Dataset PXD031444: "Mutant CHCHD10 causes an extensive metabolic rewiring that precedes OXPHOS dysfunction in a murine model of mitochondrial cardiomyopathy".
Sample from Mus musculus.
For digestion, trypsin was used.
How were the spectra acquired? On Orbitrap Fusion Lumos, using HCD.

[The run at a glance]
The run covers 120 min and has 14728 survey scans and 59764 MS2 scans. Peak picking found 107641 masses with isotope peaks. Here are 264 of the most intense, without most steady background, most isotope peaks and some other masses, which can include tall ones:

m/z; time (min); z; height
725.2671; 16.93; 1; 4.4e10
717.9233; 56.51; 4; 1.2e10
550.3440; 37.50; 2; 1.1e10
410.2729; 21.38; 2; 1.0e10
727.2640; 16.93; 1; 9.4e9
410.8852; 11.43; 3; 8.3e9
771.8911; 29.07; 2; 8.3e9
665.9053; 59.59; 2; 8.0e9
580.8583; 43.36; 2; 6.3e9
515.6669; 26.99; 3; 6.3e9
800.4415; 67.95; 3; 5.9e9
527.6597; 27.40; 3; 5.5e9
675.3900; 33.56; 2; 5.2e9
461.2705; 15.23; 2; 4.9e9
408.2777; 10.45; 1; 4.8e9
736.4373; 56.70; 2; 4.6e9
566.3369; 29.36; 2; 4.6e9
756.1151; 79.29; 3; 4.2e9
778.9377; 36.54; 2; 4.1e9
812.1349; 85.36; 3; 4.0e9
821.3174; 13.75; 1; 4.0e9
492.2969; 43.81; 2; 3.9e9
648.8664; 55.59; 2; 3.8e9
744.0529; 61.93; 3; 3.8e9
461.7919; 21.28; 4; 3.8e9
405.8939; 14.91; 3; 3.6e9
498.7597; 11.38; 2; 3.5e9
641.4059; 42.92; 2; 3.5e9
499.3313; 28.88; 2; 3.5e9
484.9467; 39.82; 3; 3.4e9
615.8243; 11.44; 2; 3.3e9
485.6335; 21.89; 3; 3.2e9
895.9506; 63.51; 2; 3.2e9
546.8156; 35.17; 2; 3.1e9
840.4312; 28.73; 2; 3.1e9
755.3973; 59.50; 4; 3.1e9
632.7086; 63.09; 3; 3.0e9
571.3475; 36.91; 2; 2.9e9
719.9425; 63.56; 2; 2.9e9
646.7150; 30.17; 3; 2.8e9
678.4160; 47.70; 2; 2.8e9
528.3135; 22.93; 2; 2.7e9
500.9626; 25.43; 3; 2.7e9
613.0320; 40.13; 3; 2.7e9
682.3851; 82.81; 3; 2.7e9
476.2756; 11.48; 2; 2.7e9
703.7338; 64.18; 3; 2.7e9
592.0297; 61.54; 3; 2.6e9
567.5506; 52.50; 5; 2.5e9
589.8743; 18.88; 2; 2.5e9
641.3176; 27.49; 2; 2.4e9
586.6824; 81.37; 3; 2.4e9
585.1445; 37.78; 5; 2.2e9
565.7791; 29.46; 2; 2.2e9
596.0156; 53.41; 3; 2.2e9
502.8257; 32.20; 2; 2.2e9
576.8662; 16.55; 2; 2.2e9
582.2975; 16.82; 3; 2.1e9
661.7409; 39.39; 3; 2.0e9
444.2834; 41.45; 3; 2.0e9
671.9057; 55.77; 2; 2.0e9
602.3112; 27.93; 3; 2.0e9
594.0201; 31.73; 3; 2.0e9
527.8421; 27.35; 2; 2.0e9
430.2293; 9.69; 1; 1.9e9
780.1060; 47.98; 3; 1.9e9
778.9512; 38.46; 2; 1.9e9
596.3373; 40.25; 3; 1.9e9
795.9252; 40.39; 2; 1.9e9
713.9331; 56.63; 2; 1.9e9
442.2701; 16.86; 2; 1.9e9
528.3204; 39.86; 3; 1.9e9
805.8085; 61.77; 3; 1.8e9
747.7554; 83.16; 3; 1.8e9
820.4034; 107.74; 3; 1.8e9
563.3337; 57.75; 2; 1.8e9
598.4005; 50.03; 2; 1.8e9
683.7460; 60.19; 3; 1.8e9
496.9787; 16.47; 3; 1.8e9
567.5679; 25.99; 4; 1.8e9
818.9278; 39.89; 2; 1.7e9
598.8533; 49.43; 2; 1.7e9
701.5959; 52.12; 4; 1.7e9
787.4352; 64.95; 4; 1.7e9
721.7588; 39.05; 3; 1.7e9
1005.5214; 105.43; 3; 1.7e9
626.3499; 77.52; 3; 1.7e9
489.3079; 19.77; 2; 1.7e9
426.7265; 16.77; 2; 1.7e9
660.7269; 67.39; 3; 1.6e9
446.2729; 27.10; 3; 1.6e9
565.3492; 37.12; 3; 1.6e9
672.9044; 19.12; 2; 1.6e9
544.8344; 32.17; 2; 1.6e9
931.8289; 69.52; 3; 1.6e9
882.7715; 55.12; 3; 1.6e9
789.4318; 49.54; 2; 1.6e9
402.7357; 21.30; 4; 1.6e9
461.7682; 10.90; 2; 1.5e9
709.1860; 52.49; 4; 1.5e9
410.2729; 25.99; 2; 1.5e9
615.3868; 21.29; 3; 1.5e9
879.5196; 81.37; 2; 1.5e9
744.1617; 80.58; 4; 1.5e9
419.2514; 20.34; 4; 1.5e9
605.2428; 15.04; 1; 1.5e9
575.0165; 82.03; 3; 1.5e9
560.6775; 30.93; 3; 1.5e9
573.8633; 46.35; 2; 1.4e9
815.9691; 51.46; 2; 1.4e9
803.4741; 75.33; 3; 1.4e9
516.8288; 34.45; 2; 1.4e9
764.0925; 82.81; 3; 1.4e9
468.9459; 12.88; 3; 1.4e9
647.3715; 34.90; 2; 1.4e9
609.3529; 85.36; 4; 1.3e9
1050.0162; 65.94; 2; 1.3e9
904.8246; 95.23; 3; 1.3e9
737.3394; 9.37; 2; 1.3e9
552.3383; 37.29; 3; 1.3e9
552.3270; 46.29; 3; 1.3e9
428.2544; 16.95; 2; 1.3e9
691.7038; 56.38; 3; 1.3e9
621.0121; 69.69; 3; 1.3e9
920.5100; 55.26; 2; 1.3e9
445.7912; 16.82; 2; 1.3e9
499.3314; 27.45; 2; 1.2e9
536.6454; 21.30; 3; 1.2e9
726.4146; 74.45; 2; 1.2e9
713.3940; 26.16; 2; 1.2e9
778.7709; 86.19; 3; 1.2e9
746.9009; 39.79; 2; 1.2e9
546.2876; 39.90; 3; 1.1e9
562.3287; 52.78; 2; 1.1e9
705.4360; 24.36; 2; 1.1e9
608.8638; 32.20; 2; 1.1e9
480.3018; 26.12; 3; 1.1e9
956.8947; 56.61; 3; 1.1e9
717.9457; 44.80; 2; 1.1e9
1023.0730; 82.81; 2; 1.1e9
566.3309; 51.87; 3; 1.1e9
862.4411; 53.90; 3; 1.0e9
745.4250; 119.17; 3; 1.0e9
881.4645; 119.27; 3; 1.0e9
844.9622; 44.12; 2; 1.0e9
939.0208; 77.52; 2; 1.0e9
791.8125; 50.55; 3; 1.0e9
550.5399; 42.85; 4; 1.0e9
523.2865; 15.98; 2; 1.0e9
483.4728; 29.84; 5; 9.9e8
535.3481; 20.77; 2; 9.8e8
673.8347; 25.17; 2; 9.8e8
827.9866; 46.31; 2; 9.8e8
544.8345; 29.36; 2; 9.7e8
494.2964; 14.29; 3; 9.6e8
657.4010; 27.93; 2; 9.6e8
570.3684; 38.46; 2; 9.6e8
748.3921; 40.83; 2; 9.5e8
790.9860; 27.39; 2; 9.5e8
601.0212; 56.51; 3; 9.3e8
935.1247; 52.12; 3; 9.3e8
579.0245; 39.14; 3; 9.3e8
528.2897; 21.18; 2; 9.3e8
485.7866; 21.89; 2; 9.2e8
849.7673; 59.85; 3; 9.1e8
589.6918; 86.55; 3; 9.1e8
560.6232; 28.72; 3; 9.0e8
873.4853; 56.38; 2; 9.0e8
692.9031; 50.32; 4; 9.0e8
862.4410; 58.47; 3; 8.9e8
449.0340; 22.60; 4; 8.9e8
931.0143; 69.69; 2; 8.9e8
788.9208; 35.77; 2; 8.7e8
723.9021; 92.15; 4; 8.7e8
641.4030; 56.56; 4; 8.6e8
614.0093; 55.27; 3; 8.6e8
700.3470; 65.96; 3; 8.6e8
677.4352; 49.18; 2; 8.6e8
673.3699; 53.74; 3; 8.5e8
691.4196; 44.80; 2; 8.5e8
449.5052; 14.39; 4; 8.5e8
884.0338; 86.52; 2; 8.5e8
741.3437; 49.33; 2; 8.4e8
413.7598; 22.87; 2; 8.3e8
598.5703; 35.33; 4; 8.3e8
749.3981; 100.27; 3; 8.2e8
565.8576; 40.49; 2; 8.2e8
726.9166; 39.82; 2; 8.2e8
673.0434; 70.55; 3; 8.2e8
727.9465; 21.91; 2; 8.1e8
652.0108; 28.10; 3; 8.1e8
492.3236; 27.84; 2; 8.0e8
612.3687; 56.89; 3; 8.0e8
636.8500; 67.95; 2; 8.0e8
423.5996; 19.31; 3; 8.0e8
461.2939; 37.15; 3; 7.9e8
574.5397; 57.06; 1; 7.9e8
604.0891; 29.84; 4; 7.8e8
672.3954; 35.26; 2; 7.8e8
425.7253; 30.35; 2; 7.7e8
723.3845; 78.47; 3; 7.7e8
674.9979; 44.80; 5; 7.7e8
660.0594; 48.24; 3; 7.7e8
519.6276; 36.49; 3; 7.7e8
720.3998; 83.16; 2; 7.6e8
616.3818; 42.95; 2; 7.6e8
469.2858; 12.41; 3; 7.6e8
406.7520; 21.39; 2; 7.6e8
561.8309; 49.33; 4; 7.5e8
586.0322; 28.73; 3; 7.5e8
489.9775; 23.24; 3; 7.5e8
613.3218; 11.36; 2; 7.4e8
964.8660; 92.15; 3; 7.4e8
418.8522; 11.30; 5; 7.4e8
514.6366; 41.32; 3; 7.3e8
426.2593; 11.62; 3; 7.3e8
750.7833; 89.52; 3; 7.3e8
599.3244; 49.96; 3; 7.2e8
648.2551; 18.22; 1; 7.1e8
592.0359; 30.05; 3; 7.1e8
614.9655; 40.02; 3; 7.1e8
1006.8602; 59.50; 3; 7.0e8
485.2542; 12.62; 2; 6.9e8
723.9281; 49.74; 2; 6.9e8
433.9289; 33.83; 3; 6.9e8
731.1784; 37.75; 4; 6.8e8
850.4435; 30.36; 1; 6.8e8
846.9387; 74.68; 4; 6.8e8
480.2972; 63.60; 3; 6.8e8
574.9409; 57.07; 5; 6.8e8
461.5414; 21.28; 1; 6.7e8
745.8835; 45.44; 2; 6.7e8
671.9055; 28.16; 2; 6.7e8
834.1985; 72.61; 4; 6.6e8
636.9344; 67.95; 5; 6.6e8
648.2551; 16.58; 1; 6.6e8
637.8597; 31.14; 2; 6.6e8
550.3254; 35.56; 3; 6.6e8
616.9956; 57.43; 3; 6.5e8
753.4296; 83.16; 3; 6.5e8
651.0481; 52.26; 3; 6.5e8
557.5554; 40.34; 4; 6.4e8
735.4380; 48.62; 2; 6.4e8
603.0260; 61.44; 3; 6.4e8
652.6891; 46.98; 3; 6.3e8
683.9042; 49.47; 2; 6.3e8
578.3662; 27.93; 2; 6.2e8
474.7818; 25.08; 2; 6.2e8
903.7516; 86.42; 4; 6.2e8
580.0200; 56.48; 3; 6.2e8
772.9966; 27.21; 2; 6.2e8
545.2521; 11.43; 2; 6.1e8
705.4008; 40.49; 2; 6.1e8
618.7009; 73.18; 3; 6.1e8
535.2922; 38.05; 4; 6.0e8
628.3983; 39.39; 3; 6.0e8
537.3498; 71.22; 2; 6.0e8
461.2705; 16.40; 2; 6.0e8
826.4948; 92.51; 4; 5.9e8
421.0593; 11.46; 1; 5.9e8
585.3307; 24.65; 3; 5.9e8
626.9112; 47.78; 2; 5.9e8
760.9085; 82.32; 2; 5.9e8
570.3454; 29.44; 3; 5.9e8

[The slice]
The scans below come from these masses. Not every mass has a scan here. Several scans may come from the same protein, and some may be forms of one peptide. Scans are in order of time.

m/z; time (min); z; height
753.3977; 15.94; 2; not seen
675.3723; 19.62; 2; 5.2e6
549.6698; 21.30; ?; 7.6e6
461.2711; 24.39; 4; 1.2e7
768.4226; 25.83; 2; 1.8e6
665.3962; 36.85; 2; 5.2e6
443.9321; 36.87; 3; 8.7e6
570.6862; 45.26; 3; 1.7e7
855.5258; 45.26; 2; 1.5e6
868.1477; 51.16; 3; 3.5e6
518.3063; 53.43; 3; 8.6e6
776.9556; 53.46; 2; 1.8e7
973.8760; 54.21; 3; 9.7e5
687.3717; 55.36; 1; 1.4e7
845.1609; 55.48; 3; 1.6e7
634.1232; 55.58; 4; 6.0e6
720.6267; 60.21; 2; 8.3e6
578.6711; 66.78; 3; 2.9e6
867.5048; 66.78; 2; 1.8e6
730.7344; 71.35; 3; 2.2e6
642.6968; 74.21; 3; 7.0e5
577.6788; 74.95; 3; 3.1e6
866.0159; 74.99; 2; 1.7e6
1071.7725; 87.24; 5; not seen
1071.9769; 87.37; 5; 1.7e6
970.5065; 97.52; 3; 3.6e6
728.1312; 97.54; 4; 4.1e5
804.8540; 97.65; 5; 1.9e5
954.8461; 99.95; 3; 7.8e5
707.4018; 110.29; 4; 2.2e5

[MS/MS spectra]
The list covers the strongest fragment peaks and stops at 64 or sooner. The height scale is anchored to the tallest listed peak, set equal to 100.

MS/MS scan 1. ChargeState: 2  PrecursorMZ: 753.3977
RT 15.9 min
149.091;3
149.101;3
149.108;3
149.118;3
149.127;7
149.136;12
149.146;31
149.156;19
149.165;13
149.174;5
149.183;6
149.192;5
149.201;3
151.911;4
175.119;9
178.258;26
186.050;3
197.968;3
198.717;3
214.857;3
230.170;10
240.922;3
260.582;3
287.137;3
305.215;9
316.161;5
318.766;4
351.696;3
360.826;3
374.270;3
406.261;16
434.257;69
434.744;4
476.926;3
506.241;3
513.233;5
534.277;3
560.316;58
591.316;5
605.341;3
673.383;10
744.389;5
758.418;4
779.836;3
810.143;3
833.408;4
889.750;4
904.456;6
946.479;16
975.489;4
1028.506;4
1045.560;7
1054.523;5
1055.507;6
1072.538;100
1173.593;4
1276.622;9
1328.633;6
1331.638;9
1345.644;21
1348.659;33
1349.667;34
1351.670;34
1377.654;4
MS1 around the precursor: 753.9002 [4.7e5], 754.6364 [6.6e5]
Best match: (+304.21)-EPAATGDVQGTR (near certain)
From: Xin actin-binding repeat-containing protein 1 (Xirp1, O70373)
Ion assignments: 175.119 (y1); 287.137 (internal QGT); 305.215 (cleaved tag); 316.161 (y3-NH3); 406.261 (a1); 434.257 (b1); 513.233 (internal PAATGD); 560.316 (y5); 673.383 (b4); 744.389 (precursor-H2O++); 833.408 (y8); 904.456 (y9); 946.479 (b7); 975.489 (y10); 1045.560 (b8); 1054.523 (y11-H2O); 1055.507 (y11-NH3); 1072.538 (y11)

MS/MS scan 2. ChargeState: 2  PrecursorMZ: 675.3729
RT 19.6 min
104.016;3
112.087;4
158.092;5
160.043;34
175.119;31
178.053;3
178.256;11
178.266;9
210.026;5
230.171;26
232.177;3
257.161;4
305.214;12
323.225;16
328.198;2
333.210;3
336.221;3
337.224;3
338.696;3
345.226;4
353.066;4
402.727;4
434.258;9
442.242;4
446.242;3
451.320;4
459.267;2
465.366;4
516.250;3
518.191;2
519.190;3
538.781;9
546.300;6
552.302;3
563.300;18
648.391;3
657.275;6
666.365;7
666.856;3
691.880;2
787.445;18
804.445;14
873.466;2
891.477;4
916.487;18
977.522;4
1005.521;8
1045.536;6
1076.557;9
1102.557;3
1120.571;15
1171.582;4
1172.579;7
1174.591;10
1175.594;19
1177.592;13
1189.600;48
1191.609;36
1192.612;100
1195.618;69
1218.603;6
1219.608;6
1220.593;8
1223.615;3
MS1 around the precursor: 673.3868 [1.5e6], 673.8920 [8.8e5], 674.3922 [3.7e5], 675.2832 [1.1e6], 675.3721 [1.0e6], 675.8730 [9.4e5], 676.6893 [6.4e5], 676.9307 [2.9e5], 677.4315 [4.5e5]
Best match: (+304.21)-EEIQSNAVR (near certain)
From: Xin actin-binding repeat-containing protein 1 (Xirp1, O70373)
Ion assignments: 112.087 (immonium R-NH3); 158.092 (y1-NH3); 175.119 (y1); 257.161 (y2-NH3); 305.214 (cleaved tag); 328.198 (y3-NH3); 345.226 (y3); 434.258 (b1); 442.242 (y4-NH3); 459.267 (y4); 546.300 (y5); 563.300 (b2); 648.391 (a3); 666.365 (precursor-H2O++); 666.856 (precursor-NH3++); 787.445 (y7); 804.445 (b4); 873.466 (b5-H2O); 891.477 (b5); 916.487 (y8); 977.522 (a6); 1005.521 (b6); 1076.557 (b7)

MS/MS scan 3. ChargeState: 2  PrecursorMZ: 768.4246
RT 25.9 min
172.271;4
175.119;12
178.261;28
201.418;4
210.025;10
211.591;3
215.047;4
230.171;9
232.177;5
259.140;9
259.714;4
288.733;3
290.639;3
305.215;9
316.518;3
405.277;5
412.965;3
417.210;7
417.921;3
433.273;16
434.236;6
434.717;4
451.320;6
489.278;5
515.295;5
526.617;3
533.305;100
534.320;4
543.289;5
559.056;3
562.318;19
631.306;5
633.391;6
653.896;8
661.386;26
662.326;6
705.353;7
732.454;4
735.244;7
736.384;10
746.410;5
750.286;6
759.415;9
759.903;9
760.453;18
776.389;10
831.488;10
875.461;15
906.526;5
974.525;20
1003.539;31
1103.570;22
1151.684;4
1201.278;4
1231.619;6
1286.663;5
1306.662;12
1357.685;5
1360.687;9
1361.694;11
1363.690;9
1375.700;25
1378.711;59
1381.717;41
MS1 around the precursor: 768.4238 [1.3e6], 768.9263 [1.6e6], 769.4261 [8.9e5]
Best match: (+304.21)-QEVVAGDVGTTR (near certain)
From: Xin actin-binding repeat-containing protein 1 (Xirp1, O70373)
Ion assignments: 175.119 (y1); 259.140 (y2-NH3); 305.215 (cleaved tag); 405.277 (a1); 417.210 (y4-NH3); 433.273 (b1); 434.236 (y4); 515.295 (y5-H2O); 533.305 (y5); 534.320 (a2); 562.318 (b2); 631.306 (y6-NH3); 633.391 (a3); 661.386 (b3); 705.353 (y7); 732.454 (a4); 759.415 (precursor-H2O++); 759.903 (precursor-NH3++); 760.453 (b4); 776.389 (y8); 831.488 (b5); 875.461 (y9); 974.525 (y10); 1003.539 (b7); 1103.570 (y11)

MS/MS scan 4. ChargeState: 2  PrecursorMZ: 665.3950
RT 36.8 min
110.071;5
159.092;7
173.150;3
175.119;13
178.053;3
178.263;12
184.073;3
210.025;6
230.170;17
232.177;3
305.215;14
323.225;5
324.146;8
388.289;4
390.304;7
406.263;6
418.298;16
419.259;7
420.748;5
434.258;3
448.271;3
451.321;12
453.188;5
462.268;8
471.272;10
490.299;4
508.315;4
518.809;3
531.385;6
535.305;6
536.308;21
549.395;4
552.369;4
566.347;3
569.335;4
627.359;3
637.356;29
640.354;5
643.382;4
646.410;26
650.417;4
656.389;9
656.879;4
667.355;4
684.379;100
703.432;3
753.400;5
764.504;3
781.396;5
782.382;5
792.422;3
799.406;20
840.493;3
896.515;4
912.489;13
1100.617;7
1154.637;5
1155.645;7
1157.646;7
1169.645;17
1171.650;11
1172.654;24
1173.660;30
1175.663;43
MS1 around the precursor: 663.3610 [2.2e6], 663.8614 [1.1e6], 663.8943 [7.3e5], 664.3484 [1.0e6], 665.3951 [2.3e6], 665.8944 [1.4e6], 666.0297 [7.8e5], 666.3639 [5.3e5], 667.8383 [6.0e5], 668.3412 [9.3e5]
Best match: (+304.21)-ILN(+0.98)GHTLTR (near certain)
From: Mitochondrial proton/calcium exchanger protein (Letm1, Q9Z2I0)
Ion assignments: 110.071 (immonium H); 175.119 (y1); 305.215 (cleaved tag); 390.304 (a1); 418.298 (b1); 420.748 (b5++); 462.268 (b6-H2O++); 471.272 (b6++); 490.299 (y4); 518.809 (b7-H2O++); 531.385 (b2); 569.335 (b8-H2O++); 627.359 (y5); 646.410 (b3); 656.389 (precursor-H2O++); 656.879 (precursor-NH3++); 667.355 (y6-NH3); 684.379 (y6); 703.432 (b4); 781.396 (y7-H2O); 782.382 (y7-NH3); 799.406 (y7); 840.493 (b5); 912.489 (y8)

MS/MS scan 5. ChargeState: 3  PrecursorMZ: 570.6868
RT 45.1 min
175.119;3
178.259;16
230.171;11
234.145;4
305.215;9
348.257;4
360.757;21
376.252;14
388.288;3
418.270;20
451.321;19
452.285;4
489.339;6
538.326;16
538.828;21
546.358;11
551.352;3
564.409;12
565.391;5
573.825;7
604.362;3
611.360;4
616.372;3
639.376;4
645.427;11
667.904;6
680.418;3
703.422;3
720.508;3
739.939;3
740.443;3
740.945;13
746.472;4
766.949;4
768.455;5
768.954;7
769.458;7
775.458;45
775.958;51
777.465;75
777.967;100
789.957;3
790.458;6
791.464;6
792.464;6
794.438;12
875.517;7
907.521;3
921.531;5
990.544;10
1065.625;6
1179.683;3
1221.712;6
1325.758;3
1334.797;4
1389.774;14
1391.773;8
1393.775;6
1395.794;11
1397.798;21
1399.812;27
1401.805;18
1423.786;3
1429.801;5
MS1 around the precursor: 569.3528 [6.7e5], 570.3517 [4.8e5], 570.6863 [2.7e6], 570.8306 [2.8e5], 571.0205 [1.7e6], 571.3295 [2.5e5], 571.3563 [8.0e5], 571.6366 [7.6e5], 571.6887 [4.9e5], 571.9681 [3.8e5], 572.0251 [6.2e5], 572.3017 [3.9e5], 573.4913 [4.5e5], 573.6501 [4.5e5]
Best match: (+304.21)-ALGVTEDRLK(+304.21) (near certain)
From: Mitochondrial proton/calcium exchanger protein (Letm1, Q9Z2I0)
Ion assignments: 305.215 (cleaved tag); 348.257 (a1); 360.757 (y3++); 376.252 (b1); 418.270 (y4++); 451.321 (y1); 489.339 (b2); 546.358 (b3); 564.409 (y2); 573.825 (b8++); 611.360 (y8++); 645.427 (b4); 667.904 (y9++); 720.508 (y3); 746.472 (b5); 875.517 (b6); 990.544 (b7); 1065.625 (y6); 1221.712 (y8); 1334.797 (y9)

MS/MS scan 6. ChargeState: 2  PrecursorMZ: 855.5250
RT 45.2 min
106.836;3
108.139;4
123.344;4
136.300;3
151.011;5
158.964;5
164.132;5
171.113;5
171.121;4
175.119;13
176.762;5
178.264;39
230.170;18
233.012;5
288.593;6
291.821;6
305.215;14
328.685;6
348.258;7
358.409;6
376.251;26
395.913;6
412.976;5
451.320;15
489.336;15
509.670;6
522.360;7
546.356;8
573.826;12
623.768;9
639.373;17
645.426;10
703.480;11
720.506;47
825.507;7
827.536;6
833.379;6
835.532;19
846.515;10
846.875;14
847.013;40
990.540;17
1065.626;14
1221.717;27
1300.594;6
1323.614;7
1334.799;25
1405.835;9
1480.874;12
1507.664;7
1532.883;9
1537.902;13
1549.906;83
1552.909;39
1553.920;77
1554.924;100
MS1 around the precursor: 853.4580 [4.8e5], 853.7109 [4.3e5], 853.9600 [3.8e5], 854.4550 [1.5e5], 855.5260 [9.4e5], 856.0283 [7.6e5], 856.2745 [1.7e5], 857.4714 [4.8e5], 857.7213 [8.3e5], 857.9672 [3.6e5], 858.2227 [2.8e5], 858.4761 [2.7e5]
The same neutral mass as scan 5, in a different charge state and at about the same time. The peaks in common include that scan's b4, b7, b8++, y1, y3, y6, y8 and y9.
Best match: (+304.21)-ALGVTEDRLK(+304.21) (near certain)
From: Mitochondrial proton/calcium exchanger protein (Letm1, Q9Z2I0)
Ion assignments: 305.215 (cleaved tag); 348.258 (a1); 376.251 (b1); 451.320 (y1); 489.336 (b2); 546.356 (b3); 573.826 (b8++); 645.426 (b4); 703.480 (y3-NH3); 720.506 (y3); 835.532 (y4); 846.515 (precursor-H2O++); 847.013 (precursor-NH3++); 990.540 (b7); 1065.626 (y6); 1221.717 (y8); 1334.799 (y9)

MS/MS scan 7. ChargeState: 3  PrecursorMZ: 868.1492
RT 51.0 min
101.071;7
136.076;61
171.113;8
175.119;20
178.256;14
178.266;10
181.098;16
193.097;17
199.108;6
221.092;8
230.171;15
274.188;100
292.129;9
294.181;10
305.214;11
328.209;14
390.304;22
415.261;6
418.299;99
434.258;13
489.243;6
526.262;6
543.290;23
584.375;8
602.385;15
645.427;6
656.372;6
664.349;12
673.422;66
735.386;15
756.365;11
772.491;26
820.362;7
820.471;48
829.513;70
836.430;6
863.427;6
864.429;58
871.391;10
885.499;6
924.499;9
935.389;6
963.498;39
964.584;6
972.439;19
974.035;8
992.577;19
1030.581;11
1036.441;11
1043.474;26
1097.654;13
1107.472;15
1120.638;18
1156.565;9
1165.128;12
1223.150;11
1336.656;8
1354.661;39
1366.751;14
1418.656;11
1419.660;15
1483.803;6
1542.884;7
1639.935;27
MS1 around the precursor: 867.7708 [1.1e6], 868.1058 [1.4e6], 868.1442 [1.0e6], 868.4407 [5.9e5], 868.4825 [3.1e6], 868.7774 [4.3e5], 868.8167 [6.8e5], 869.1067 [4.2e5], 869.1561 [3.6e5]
Best match: (+304.21)-ETEAEVPPK(+304.21)EEVIPGDVR (near certain)
From: Xin actin-binding repeat-containing protein 1 (Xirp1, O70373)
Ion assignments: 175.119 (y1); 274.188 (y2); 294.181 (internal VPP); 305.214 (cleaved tag); 434.258 (b1); 526.262 (y5-NH3); 543.290 (y5); 656.372 (y6); 664.349 (b3); 735.386 (b4); 820.471 (y12++); 836.430 (a5); 864.429 (b5); 885.499 (internal PPK(+304.21)EE); 924.499 (b11++); 963.498 (b6); 974.035 (b12++); 1030.581 (b13++); 1165.128 (b16++); 1542.884 (y11); 1639.935 (y12)

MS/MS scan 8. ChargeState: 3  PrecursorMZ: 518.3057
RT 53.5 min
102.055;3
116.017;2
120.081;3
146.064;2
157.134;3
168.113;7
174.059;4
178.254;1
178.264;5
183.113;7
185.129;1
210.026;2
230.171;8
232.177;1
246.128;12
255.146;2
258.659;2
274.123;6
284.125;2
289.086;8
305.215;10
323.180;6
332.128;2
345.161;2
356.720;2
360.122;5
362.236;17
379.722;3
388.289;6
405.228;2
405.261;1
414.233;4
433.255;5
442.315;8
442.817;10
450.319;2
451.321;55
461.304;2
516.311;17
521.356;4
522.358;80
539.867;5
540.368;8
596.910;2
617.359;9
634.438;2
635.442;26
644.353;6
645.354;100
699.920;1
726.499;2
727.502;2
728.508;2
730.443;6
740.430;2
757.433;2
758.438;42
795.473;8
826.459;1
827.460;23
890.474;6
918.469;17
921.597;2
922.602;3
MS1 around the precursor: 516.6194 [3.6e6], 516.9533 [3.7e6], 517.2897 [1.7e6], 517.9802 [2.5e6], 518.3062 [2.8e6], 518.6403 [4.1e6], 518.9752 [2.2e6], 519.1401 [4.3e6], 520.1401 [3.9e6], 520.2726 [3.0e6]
Best match: (+304.21)-GPGELC(+57.02)LAK(+304.21) (near certain)
From: Xin actin-binding repeat-containing protein 1 (Xirp1, O70373)
Ion assignments: 102.055 (immonium E); 157.134 (internal LA-CO); 185.129 (internal LA); 246.128 (internal LC(+57.02)-CO); 274.123 (internal LC(+57.02)); 284.125 (internal PGE); 305.215 (cleaved tag); 345.161 (internal C(+57.02)LA); 362.236 (b1); 451.321 (y1); 516.311 (b3); 522.358 (y2); 617.359 (a4); 635.442 (y3); 645.354 (b4); 730.443 (a5); 740.430 (b5-H2O); 758.438 (b5); 795.473 (y4); 890.474 (a6); 918.469 (b6)

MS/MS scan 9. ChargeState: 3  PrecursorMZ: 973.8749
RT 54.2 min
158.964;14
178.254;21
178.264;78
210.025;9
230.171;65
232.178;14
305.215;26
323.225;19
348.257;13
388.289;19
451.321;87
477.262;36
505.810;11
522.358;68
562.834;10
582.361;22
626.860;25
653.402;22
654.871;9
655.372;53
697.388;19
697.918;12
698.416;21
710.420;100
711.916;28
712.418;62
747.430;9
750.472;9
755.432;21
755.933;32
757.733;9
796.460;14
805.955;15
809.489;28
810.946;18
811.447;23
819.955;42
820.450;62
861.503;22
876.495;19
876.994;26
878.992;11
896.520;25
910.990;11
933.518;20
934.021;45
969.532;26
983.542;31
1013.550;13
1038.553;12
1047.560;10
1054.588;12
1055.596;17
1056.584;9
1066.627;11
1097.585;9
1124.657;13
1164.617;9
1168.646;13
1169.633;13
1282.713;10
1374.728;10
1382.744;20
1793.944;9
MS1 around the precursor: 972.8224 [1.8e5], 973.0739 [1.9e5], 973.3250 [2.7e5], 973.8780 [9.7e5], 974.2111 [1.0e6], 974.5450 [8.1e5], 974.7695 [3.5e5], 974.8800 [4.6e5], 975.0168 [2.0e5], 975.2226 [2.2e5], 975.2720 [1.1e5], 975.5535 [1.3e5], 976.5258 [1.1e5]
Best match: (+304.21)-GDK(+304.21)TNQGISELNASSVGMAK(+304.21) (near certain)
From: Phosphorylase b kinase regulatory subunit alpha, skeletal muscle isoform (Phka1, P18826)
Ion assignments: 305.215 (cleaved tag); 451.321 (y1); 477.262 (b2); 505.810 (b4++); 522.358 (y2); 562.834 (b5++); 626.860 (b6++); 653.402 (y3); 655.372 (b7++); 710.420 (y4); 711.916 (b8++); 755.432 (b9++); 755.933 (b9++ M+1); 809.489 (y5); 810.946 (b10-H2O++); 811.447 (b10-NH3++); 819.955 (b10++); 820.450 (b10++ M+1); 876.495 (b11++); 876.994 (b11++ M+1); 896.520 (y6); 933.518 (b12++); 983.542 (y7); 1047.560 (b15-NH3++); 1054.588 (y8); 1124.657 (b5); 1168.646 (y9)

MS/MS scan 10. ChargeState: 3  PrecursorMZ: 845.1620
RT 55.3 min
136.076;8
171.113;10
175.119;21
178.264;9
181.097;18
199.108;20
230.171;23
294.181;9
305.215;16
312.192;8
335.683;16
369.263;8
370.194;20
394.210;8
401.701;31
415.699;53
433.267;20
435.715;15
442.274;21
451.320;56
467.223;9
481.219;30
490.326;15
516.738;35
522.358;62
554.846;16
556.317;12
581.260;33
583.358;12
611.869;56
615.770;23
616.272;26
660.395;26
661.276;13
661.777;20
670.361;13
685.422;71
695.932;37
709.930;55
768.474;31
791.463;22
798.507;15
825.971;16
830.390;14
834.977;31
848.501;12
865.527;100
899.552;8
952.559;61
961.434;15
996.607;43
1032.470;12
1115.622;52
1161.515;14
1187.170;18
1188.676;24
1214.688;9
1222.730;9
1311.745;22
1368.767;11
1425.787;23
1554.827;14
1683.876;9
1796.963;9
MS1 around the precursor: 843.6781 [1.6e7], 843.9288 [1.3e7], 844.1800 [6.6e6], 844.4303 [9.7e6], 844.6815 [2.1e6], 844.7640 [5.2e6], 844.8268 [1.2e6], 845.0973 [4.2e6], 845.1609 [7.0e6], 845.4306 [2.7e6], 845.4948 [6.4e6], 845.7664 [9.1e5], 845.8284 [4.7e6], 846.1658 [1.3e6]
Best match: (+304.21)-K(+304.21)LEEGGPVYSPPAQVVVR (near certain)
From: Mitochondrial proton/calcium exchanger protein (Letm1, Q9Z2I0)
Ion assignments: 136.076 (immonium Y); 175.119 (y1); 305.215 (cleaved tag); 369.263 (b1++); 394.210 (internal PPAQ); 433.267 (y8++); 490.326 (b3++); 554.846 (b4++); 583.358 (b5++); 611.869 (b6++); 660.395 (b7++); 709.930 (b8++); 768.474 (y7); 791.463 (b9++); 825.971 (b10-H2O++); 834.977 (b10++); 848.501 (y8-NH3); 865.527 (y8); 952.559 (y9); 1115.622 (y10); 1214.688 (y11); 1222.730 (b6); 1311.745 (y12); 1368.767 (y13); 1425.787 (y14); 1554.827 (y15); 1683.876 (y16); 1796.963 (y17)
Probably co-isolated: (+304.21)-HNNC(+57.02)MAEC(+57.02)LTPTIYAK(+304.21) (3+, m/z 844.43): 451.320 (y1); 522.358 (y2); 556.317 (b2); 670.361 (b3); 685.422 (y3); 798.507 (y4); 830.390 (b4); 899.552 (y5); 961.434 (b5); 996.607 (y6); 1032.470 (b6); 1161.515 (b7)

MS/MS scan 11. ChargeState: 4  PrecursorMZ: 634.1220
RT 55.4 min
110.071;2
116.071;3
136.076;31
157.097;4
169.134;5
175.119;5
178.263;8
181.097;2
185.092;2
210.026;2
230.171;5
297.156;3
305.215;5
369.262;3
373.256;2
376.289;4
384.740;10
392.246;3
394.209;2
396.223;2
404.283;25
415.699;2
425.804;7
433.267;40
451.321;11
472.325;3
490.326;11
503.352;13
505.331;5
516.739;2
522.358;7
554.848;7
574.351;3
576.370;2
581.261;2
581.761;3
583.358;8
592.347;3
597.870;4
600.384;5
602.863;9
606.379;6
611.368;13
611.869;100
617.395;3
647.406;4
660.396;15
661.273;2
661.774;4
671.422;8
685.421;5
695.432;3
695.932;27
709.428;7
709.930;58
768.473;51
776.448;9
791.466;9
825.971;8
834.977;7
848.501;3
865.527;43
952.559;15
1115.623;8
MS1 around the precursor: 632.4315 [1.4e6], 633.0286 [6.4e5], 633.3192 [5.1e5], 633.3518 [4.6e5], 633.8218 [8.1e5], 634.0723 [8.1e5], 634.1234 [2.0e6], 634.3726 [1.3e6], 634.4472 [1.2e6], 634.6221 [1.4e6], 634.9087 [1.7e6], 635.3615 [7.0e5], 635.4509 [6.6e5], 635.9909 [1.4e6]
The same neutral mass as scan 10, at another charge and at about the same time. The peaks in common include scan 10's b9++, b10++, y1, y7, y8, y8++, y9 and y10.
Best match: (+304.21)-K(+304.21)LEEGGPVYSPPAQVVVR (near certain)
From: Mitochondrial proton/calcium exchanger protein (Letm1, Q9Z2I0)
Ion assignments: 136.076 (immonium Y); 157.097 (internal SP-CO); 175.119 (y1); 185.092 (internal SP); 297.156 (internal PAQ); 305.215 (cleaved tag); 369.262 (b1++); 373.256 (y3); 384.740 (y7++); 394.209 (internal PPAQ); 396.223 (internal PAQV); 425.804 (b2++); 433.267 (y8++); 472.325 (y4); 490.326 (b3++); 554.848 (b4++); 574.351 (b5-H2O++); 583.358 (b5++); 592.347 (internal PPAQVV); 600.384 (y5); 602.863 (b6-H2O++); 611.869 (b6++); 660.396 (b7++); 671.422 (y6); 709.930 (b8++); 768.473 (y7); 791.466 (b9++); 825.971 (b10-H2O++); 834.977 (b10++); 848.501 (y8-NH3); 865.527 (y8); 952.559 (y9); 1115.623 (y10)

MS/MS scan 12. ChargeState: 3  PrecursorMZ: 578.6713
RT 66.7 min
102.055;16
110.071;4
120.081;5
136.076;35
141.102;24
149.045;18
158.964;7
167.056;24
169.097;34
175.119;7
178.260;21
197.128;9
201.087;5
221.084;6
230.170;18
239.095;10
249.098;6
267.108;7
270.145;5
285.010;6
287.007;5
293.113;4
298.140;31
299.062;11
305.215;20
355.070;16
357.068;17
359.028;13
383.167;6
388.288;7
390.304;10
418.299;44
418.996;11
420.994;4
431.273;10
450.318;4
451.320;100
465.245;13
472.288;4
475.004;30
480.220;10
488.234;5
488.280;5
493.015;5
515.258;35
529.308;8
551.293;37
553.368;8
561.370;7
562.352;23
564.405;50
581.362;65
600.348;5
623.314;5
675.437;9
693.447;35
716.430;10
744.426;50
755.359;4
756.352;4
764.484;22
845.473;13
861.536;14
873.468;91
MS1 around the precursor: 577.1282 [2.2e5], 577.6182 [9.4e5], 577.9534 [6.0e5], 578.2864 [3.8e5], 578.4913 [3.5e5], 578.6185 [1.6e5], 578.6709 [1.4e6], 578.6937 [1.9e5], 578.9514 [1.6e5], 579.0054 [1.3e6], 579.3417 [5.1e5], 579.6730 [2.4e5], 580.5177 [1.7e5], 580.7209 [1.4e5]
Best match: (+304.21)-LYYEPAELK(+304.21) (near certain)
From: Phosphorylase b kinase regulatory subunit alpha, skeletal muscle isoform (Phka1, P18826)
Ion assignments: 102.055 (immonium E); 136.076 (immonium Y); 141.102 (internal PA-CO); 169.097 (internal PA); 201.087 (internal AE); 293.113 (internal YE); 298.140 (internal EPA); 305.215 (cleaved tag); 390.304 (a1); 418.299 (b1); 431.273 (y5++); 451.320 (y1); 553.368 (a2); 564.405 (y2); 581.362 (b2); 675.437 (y3-H2O); 693.447 (y3); 716.430 (a3); 744.426 (b3); 764.484 (y4); 845.473 (a4); 861.536 (y5); 873.468 (b4)

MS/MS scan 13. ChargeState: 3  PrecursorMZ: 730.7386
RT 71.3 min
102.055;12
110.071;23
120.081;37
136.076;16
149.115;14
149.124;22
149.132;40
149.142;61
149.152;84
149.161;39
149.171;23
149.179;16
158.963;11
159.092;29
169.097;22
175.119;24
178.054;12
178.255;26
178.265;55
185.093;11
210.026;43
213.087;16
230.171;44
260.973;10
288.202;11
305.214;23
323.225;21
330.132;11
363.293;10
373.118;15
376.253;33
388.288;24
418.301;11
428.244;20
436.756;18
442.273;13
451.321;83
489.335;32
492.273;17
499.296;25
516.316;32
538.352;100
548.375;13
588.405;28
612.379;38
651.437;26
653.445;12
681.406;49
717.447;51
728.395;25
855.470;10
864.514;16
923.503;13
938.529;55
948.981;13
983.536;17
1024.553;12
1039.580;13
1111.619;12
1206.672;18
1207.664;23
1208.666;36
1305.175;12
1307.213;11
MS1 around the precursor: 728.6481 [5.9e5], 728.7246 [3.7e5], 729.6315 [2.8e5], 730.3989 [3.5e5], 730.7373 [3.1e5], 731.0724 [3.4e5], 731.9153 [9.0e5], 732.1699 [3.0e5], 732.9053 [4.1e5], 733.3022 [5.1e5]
Best match: (+304.21)-HGLWGQPATPLPDVELR (near certain)
From: DNA polymerase subunit gamma-1 (Polg, P54099)
Ion assignments: 102.055 (immonium E); 110.071 (immonium H); 159.092 (immonium W); 175.119 (y1); 288.202 (y2); 305.214 (cleaved tag); 428.244 (b5++); 442.273 (b1); 492.273 (b6++); 499.296 (b2); 516.316 (y4); 612.379 (b3); 728.395 (y6); 855.470 (b5); 938.529 (y8); 983.536 (b6); 1039.580 (y9); 1207.664 (y11)
Probably co-isolated: (+304.21)-ALVEFTNSPDC(+57.02)LSK(+304.21) (3+, m/z 730.40): 451.321 (y1); 489.335 (b2); 538.352 (y2); 588.405 (b3); 651.437 (y3); 717.447 (b4); 864.514 (b5)

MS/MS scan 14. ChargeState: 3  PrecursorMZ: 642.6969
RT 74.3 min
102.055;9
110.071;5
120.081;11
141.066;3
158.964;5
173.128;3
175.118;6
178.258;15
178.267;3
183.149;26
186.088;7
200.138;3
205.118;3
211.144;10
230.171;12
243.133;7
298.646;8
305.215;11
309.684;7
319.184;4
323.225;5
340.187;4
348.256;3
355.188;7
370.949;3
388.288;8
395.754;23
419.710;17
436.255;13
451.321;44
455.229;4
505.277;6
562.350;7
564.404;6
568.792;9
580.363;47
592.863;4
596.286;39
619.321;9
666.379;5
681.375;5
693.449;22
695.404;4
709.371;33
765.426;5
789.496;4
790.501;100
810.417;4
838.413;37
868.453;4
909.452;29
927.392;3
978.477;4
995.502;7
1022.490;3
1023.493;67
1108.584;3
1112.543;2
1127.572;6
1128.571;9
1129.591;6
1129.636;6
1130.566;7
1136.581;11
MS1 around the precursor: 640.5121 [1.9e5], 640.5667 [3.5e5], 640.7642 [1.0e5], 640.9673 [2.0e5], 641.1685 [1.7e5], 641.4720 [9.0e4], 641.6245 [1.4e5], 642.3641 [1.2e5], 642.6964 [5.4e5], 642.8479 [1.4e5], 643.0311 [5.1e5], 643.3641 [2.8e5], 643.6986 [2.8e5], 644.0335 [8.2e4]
Best match: (+304.21)-MC(+57.02)LEANIPLEK(+304.21) (near certain)
From: CGG triplet repeat-binding protein 1 (Cggbp1, Q8BHG9)
Ion assignments: 102.055 (immonium E); 183.149 (internal IP-CO); 186.088 (internal AN); 211.144 (internal IP); 243.133 (internal LE); 305.215 (cleaved tag); 340.187 (internal PLE); 395.754 (y4++); 436.255 (b1); 451.321 (y1); 562.350 (y2-H2O); 580.363 (y2); 596.286 (b2); 681.375 (a3); 693.449 (y3); 709.371 (b3); 790.501 (y4); 810.417 (a4); 838.413 (b4); 909.452 (b5); 995.502 (a6); 1023.493 (b6); 1108.584 (a7); 1136.581 (b7)

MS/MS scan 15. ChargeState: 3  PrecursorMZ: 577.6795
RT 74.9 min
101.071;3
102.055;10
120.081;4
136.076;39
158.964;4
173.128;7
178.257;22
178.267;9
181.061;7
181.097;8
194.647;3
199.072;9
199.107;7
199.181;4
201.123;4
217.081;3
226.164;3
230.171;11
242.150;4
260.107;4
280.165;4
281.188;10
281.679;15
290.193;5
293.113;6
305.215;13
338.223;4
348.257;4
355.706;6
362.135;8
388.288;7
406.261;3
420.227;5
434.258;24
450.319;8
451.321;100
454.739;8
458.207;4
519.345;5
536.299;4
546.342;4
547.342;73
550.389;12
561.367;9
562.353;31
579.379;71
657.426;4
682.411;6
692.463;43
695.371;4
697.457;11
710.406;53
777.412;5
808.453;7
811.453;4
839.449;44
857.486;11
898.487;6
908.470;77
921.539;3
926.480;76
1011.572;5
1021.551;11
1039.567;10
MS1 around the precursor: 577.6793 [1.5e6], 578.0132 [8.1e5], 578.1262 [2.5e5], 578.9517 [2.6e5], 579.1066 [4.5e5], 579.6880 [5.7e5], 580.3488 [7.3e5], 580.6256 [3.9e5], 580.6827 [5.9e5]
Best match: (+304.21)-ELYESILQK(+304.21) (near certain)
From: Phosphatidate cytidylyltransferase, mitochondrial (Tamm41, Q3TUH1)
Ion assignments: 101.071 (immonium Q); 102.055 (immonium E); 136.076 (immonium Y); 173.128 (internal SI-CO); 199.072 (internal ES-H2O); 201.123 (internal SI); 217.081 (internal ES); 226.164 (y1++); 242.150 (internal LQ); 281.679 (y2-NH3++); 290.193 (y2++); 293.113 (internal YE); 305.215 (cleaved tag); 338.223 (y3-NH3++); 406.261 (a1); 434.258 (b1); 451.321 (y1); 519.345 (a2); 547.342 (b2); 561.367 (y2-H2O); 562.353 (y2-NH3); 579.379 (y2); 682.411 (a3); 692.463 (y3); 710.406 (b3); 811.453 (a4); 839.449 (b4); 898.487 (a5); 908.470 (b5-H2O); 926.480 (b5); 1011.572 (a6); 1021.551 (b6-H2O); 1039.567 (b6)

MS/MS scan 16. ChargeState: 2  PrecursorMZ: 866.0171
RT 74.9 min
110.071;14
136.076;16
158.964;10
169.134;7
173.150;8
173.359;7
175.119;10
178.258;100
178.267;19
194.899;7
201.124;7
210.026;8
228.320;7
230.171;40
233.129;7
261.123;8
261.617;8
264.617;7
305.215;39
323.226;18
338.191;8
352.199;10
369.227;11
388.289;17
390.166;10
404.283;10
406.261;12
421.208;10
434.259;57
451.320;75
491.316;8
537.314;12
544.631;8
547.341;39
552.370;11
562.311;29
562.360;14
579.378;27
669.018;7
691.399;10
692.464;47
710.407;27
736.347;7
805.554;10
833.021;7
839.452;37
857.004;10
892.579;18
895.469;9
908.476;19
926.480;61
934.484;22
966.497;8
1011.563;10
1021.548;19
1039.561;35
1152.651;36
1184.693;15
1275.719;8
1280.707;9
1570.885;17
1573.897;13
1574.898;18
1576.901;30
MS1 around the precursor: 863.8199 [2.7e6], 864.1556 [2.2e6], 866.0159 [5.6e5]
Same neutral mass as scan 15, in a different charge state and at about the same time. Shared peaks include scan 15's b2, b3, b4, b5, b6, y1, y2 and y3.
Best match: (+304.21)-ELYESILQK(+304.21) (near certain)
From: Phosphatidate cytidylyltransferase, mitochondrial (Tamm41, Q3TUH1)
Ion assignments: 136.076 (immonium Y); 201.124 (internal SI); 305.215 (cleaved tag); 406.261 (a1); 434.259 (b1); 451.320 (y1); 547.341 (b2); 562.360 (y2-NH3); 579.378 (y2); 692.464 (y3); 710.407 (b3); 805.554 (y4); 839.452 (b4); 857.004 (precursor-H2O++); 892.579 (y5); 908.476 (b5-H2O); 926.480 (b5); 1021.548 (b6-H2O); 1039.561 (b6); 1152.651 (b7); 1184.693 (y7); 1280.707 (b8)
Probably co-isolated: (+304.21)-VSAENEYGVGEPYEMPEPIVATEQPAPPR (4+, m/z 865.93): 175.119 (y1); 369.227 (y3); 491.316 (b2); 537.314 (y5); 691.399 (b4); 895.469 (y8); 934.484 (b6); 966.497 (y9)

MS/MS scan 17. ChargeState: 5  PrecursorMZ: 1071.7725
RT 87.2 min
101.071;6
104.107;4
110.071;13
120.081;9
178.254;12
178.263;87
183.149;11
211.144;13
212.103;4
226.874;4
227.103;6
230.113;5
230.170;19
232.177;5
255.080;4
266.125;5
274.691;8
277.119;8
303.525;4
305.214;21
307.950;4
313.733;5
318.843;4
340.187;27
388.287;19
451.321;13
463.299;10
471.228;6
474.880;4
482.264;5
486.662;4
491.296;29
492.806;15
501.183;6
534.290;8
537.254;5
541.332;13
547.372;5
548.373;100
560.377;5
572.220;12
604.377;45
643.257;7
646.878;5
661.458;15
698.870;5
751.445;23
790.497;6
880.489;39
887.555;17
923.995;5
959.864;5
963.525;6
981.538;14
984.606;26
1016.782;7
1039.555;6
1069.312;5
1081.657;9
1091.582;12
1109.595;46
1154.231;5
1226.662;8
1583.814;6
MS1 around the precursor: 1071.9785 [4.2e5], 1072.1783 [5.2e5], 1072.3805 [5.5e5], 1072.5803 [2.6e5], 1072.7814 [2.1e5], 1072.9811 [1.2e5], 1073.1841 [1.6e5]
Best match: (+304.21)-WLFETQPLEMIHQQEQQK(+304.21)PEEEEGK(+304.21)GPGGPPPELPK(+304.21) (very likely)
From: Xin actin-binding repeat-containing protein 1 (Xirp1, O70373)
Ion assignments: 101.071 (immonium Q); 110.071 (immonium H); 120.081 (immonium F); 183.149 (internal PL-CO); 211.144 (internal PL); 212.103 (internal GPG); 227.103 (internal PE); 230.113 (internal TQ); 266.125 (internal HQ); 274.691 (y2++); 277.119 (internal FE); 305.214 (cleaved tag); 340.187 (internal PLE); 451.321 (y1); 463.299 (a1); 471.228 (internal PLEM); 491.296 (b1); 492.806 (y6++); 534.290 (internal PPPEL); 541.332 (y7++); 548.373 (y2); 604.377 (b2); 646.878 (y10++); 661.458 (y3); 751.445 (b3); 790.497 (y4); 880.489 (b4); 887.555 (y5); 963.525 (b5-H2O); 981.538 (b5); 984.606 (y6); 1081.657 (y7); 1091.582 (b6-H2O); 1109.595 (b6); 1226.662 (y18++)

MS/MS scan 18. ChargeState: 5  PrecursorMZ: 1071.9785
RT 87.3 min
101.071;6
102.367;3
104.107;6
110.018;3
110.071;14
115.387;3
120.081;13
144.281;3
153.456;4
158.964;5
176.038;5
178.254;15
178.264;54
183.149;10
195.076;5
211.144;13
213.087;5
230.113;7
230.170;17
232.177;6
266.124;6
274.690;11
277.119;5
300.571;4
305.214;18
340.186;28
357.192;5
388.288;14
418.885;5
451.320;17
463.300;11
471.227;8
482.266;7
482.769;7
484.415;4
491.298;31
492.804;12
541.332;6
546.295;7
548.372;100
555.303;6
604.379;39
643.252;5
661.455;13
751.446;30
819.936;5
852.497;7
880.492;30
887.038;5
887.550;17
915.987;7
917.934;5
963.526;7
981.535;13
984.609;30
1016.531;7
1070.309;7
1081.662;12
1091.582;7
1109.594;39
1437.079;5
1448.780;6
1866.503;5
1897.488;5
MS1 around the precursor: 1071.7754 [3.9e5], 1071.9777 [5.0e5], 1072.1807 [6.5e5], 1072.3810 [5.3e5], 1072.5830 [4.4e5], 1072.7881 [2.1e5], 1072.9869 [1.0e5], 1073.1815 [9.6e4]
Best match: (+304.21)-WLFETQPLEMIHQQEQQK(+304.21)PEEEEGK(+304.21)GPGGPPPELPK(+304.21) with an M+1 precursor (likely)
From: Xin actin-binding repeat-containing protein 1 (Xirp1, O70373), if the peptide is right
Ion assignments: 101.071 (immonium Q); 110.071 (immonium H); 120.081 (immonium F); 183.149 (internal PL-CO); 211.144 (internal PL); 230.113 (internal TQ); 266.124 (internal HQ); 274.690 (y2++); 277.119 (internal FE); 305.214 (cleaved tag); 340.186 (internal PLE); 451.320 (y1); 463.300 (a1); 471.227 (internal PLEM); 491.298 (b1); 492.804 (y6++); 541.332 (y7++); 548.372 (y2); 604.379 (b2); 661.455 (y3); 751.446 (b3); 852.497 (a4); 880.492 (b4); 887.550 (y5); 963.526 (b5-H2O); 981.535 (b5); 984.609 (y6); 1081.662 (y7); 1091.582 (b6-H2O); 1109.594 (b6); 1448.780 (b9)

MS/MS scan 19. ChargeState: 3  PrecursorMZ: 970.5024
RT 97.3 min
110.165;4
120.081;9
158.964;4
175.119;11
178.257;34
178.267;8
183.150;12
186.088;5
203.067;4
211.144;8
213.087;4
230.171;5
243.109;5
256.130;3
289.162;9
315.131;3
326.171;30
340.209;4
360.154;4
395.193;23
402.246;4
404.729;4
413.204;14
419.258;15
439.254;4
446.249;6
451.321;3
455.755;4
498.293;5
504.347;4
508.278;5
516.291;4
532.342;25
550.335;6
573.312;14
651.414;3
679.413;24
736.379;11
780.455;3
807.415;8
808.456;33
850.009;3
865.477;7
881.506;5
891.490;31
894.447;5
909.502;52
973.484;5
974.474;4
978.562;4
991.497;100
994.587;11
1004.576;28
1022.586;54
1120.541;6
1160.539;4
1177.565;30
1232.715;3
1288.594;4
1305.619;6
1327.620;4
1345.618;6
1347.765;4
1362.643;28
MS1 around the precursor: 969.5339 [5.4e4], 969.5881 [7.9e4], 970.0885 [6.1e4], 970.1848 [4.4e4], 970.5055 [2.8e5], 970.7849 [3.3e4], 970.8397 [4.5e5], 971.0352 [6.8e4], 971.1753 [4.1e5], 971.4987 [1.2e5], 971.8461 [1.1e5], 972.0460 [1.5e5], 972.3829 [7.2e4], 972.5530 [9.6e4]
Best match: (+304.21)-NLFETLPLDSIGQGEPSAYGNINR (near certain)
From: Xin actin-binding repeat-containing protein 1 (Xirp1, O70373)
Ion assignments: 120.081 (immonium F); 175.119 (y1); 183.150 (internal LP-CO); 186.088 (internal GQ); 203.067 (internal DS); 211.144 (internal LP); 243.109 (internal GQG); 256.130 (internal PSA); 289.162 (y2); 315.131 (internal QGE); 326.171 (internal PLD); 402.246 (y3); 413.204 (internal PLDS); 419.258 (b1); 439.254 (internal LPLD); 504.347 (a2); 516.291 (y4); 532.342 (b2); 573.312 (y5); 651.414 (a3); 679.413 (b3); 736.379 (y6); 780.455 (a4); 807.415 (y7); 808.456 (b4); 881.506 (a5); 891.490 (b5-H2O); 894.447 (y8); 909.502 (b5); 973.484 (y9-H2O); 974.474 (y9-NH3); 991.497 (y9); 994.587 (a6); 1004.576 (b6-H2O); 1022.586 (b6); 1120.541 (y10); 1160.539 (y11-NH3); 1177.565 (y11); 1232.715 (b8); 1288.594 (y12-NH3); 1305.619 (y12); 1345.618 (y13-NH3); 1362.643 (y13)

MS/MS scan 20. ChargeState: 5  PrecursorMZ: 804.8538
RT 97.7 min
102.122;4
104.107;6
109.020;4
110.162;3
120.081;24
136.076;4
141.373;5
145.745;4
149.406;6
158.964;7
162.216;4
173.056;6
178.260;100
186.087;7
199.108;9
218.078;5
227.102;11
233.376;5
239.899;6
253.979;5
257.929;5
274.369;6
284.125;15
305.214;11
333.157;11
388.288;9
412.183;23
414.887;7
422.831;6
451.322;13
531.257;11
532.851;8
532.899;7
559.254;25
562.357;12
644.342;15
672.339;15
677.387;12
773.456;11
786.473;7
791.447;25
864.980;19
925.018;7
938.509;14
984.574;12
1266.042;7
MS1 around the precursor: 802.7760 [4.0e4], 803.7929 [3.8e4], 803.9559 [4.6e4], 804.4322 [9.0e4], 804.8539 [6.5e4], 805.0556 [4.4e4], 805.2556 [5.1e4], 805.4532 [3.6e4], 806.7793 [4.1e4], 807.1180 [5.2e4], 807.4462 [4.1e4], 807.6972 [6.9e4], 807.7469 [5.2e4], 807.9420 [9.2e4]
Best match: (+304.21)-VMK(+304.21)GVDDLDFFIGDEAIEK(+304.21)PTYATK(+304.21) with an M+1 precursor (very likely)
From: Actin-related protein 3 (Actr3, Q99JY9)
Ion assignments: 120.081 (immonium F); 136.076 (immonium Y); 305.214 (cleaved tag); 451.322 (y1); 562.357 (b5++); 677.387 (b7++); 773.456 (y8++); 786.473 (y4); 791.447 (b9++); 864.980 (b10++); 938.509 (b11++); 984.574 (y6)

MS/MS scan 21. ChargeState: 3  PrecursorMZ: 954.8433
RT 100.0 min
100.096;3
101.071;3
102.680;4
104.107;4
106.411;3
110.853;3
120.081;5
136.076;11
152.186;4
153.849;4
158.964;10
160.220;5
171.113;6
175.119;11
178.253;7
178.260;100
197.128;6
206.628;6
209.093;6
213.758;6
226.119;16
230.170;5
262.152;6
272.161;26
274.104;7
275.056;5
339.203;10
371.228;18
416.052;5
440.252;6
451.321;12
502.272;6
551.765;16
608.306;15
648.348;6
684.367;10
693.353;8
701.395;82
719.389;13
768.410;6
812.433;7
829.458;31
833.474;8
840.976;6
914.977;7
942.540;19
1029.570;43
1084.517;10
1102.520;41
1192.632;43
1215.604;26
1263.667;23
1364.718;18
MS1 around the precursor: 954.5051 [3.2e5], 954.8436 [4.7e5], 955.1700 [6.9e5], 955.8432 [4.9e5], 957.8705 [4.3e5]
Best match: TGLVMQETGQGLVALTAYSLQPQLTSR (near certain)
From: Xin actin-binding repeat-containing protein 1 (Xirp1, O70373)
Ion assignments: 101.071 (immonium Q); 136.076 (immonium Y); 171.113 (internal GL); 175.119 (y1); 226.119 (internal QP); 262.152 (y2); 272.161 (b3); 339.203 (internal LQP); 371.228 (b4); 440.252 (internal PQLT); 502.272 (b5); 684.367 (y6-NH3); 701.395 (y6); 812.433 (y7-NH3); 829.458 (y7); 942.540 (y8); 1029.570 (y9); 1084.517 (b11-H2O); 1102.520 (b11); 1192.632 (y10); 1215.604 (b12); 1263.667 (y11); 1364.718 (y12)

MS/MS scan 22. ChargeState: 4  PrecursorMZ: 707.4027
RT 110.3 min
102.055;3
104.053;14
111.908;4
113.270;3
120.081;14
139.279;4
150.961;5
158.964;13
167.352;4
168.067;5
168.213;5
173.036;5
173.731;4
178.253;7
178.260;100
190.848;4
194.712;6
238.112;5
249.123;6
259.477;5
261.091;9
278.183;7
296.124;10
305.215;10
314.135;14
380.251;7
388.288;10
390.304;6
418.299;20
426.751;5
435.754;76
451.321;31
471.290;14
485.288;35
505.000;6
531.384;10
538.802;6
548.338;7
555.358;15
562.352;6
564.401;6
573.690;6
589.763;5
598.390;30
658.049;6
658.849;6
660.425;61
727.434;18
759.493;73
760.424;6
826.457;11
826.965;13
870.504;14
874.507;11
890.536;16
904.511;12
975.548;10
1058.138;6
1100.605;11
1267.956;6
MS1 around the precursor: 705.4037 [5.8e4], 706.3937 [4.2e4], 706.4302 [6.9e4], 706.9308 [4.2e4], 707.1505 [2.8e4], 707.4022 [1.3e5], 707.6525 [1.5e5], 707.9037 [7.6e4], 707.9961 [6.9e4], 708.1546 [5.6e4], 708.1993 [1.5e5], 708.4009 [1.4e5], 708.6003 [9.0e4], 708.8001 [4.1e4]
Best match: (+304.21)-LLEVMEGVDK(+304.21)ETFEFK(+304.21) (near certain)
From: E3 ubiquitin-protein ligase HECTD3 (Hectd3, Q3U487)
Ion assignments: 102.055 (immonium E); 104.053 (immonium M); 120.081 (immonium F); 249.123 (internal TF); 261.091 (internal ME); 305.215 (cleaved tag); 390.304 (a1); 418.299 (b1); 451.321 (y1); 531.384 (b2); 548.338 (internal DK(+304.21)); 562.352 (internal K(+304.21)E); 598.390 (y2); 660.425 (b3); 727.434 (y3); 759.493 (b4); 826.457 (y8++); 826.965 (y8++ M+1); 874.507 (y4); 890.536 (b5); 904.511 (y10++); 975.548 (y5)

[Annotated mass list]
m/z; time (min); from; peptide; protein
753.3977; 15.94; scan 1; (+304.21)-EPAATGDVQGTR; Xirp1
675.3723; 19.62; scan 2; (+304.21)-EEIQSNAVR; Xirp1
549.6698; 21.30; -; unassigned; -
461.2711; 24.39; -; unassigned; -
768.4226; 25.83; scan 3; (+304.21)-QEVVAGDVGTTR; Xirp1
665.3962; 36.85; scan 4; (+304.21)-ILN(+0.98)GHTLTR; Letm1
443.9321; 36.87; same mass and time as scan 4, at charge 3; (+304.21)-ILN(+0.98)GHTLTR; Letm1
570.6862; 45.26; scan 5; (+304.21)-ALGVTEDRLK(+304.21); Letm1
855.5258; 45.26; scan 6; (+304.21)-ALGVTEDRLK(+304.21); Letm1
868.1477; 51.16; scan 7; (+304.21)-ETEAEVPPK(+304.21)EEVIPGDVR; Xirp1
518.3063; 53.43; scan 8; (+304.21)-GPGELC(+57.02)LAK(+304.21); Xirp1
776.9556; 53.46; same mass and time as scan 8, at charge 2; (+304.21)-GPGELC(+57.02)LAK(+304.21); Xirp1
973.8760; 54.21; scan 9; (+304.21)-GDK(+304.21)TNQGISELNASSVGMAK(+304.21); Phka1
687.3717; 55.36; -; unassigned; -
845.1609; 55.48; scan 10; (+304.21)-K(+304.21)LEEGGPVYSPPAQVVVR; Letm1
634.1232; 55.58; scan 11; (+304.21)-K(+304.21)LEEGGPVYSPPAQVVVR; Letm1
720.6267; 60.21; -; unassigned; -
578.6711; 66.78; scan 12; (+304.21)-LYYEPAELK(+304.21); Phka1
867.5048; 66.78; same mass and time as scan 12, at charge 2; (+304.21)-LYYEPAELK(+304.21); Phka1
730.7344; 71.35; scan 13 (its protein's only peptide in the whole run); (+304.21)-HGLWGQPATPLPDVELR; Polg (rests on one peptide)
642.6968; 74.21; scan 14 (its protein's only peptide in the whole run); (+304.21)-MC(+57.02)LEANIPLEK(+304.21); Cggbp1 (rests on one peptide)
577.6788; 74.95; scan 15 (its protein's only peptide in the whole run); (+304.21)-ELYESILQK(+304.21); Tamm41 (rests on one peptide)
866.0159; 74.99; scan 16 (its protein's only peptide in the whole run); (+304.21)-ELYESILQK(+304.21); Tamm41 (rests on one peptide)
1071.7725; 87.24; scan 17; (+304.21)-WLFETQPLEMIHQQEQQK(+304.21)PEEEEGK(+304.21)GPGGPPPELPK(+304.21); Xirp1
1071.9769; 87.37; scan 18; (+304.21)-WLFETQPLEMIHQQEQQK(+304.21)PEEEEGK(+304.21)GPGGPPPELPK(+304.21) with an M+1 precursor (uncertain); Xirp1, if the peptide is right
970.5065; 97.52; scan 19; (+304.21)-NLFETLPLDSIGQGEPSAYGNINR; Xirp1
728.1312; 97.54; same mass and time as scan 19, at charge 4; (+304.21)-NLFETLPLDSIGQGEPSAYGNINR; Xirp1
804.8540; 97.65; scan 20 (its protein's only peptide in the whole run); (+304.21)-VMK(+304.21)GVDDLDFFIGDEAIEK(+304.21)PTYATK(+304.21) with an M+1 precursor; Actr3 (rests on one peptide)
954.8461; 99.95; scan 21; TGLVMQETGQGLVALTAYSLQPQLTSR; Xirp1
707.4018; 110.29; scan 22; (+304.21)-LLEVMEGVDK(+304.21)ETFEFK(+304.21); Hectd3

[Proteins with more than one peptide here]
- Scans 1, 2, 3, 7, 8, 17, 19 and 21: 8 peptides of Xin actin-binding repeat-containing protein 1 (Xirp1, O70373). These scans cover residues 181-192, 259-267, 362-379, 447-470, 544-591, 800-808 and 897-923 of its 1129 residues. Scan 18 may belong here too.
- Scans 4, 5, 6, 10 and 11: 3 peptides of Mitochondrial proton/calcium exchanger protein (Letm1, Q9Z2I0). These scans cover residues 132-149, 184-192 and 385-394 of its 738 residues.
- Scans 9 and 12: 2 peptides of Phosphorylase b kinase regulatory subunit alpha, skeletal muscle isoform (Phka1, P18826). These scans cover residues 187-206 and 311-319 of its 1241 residues.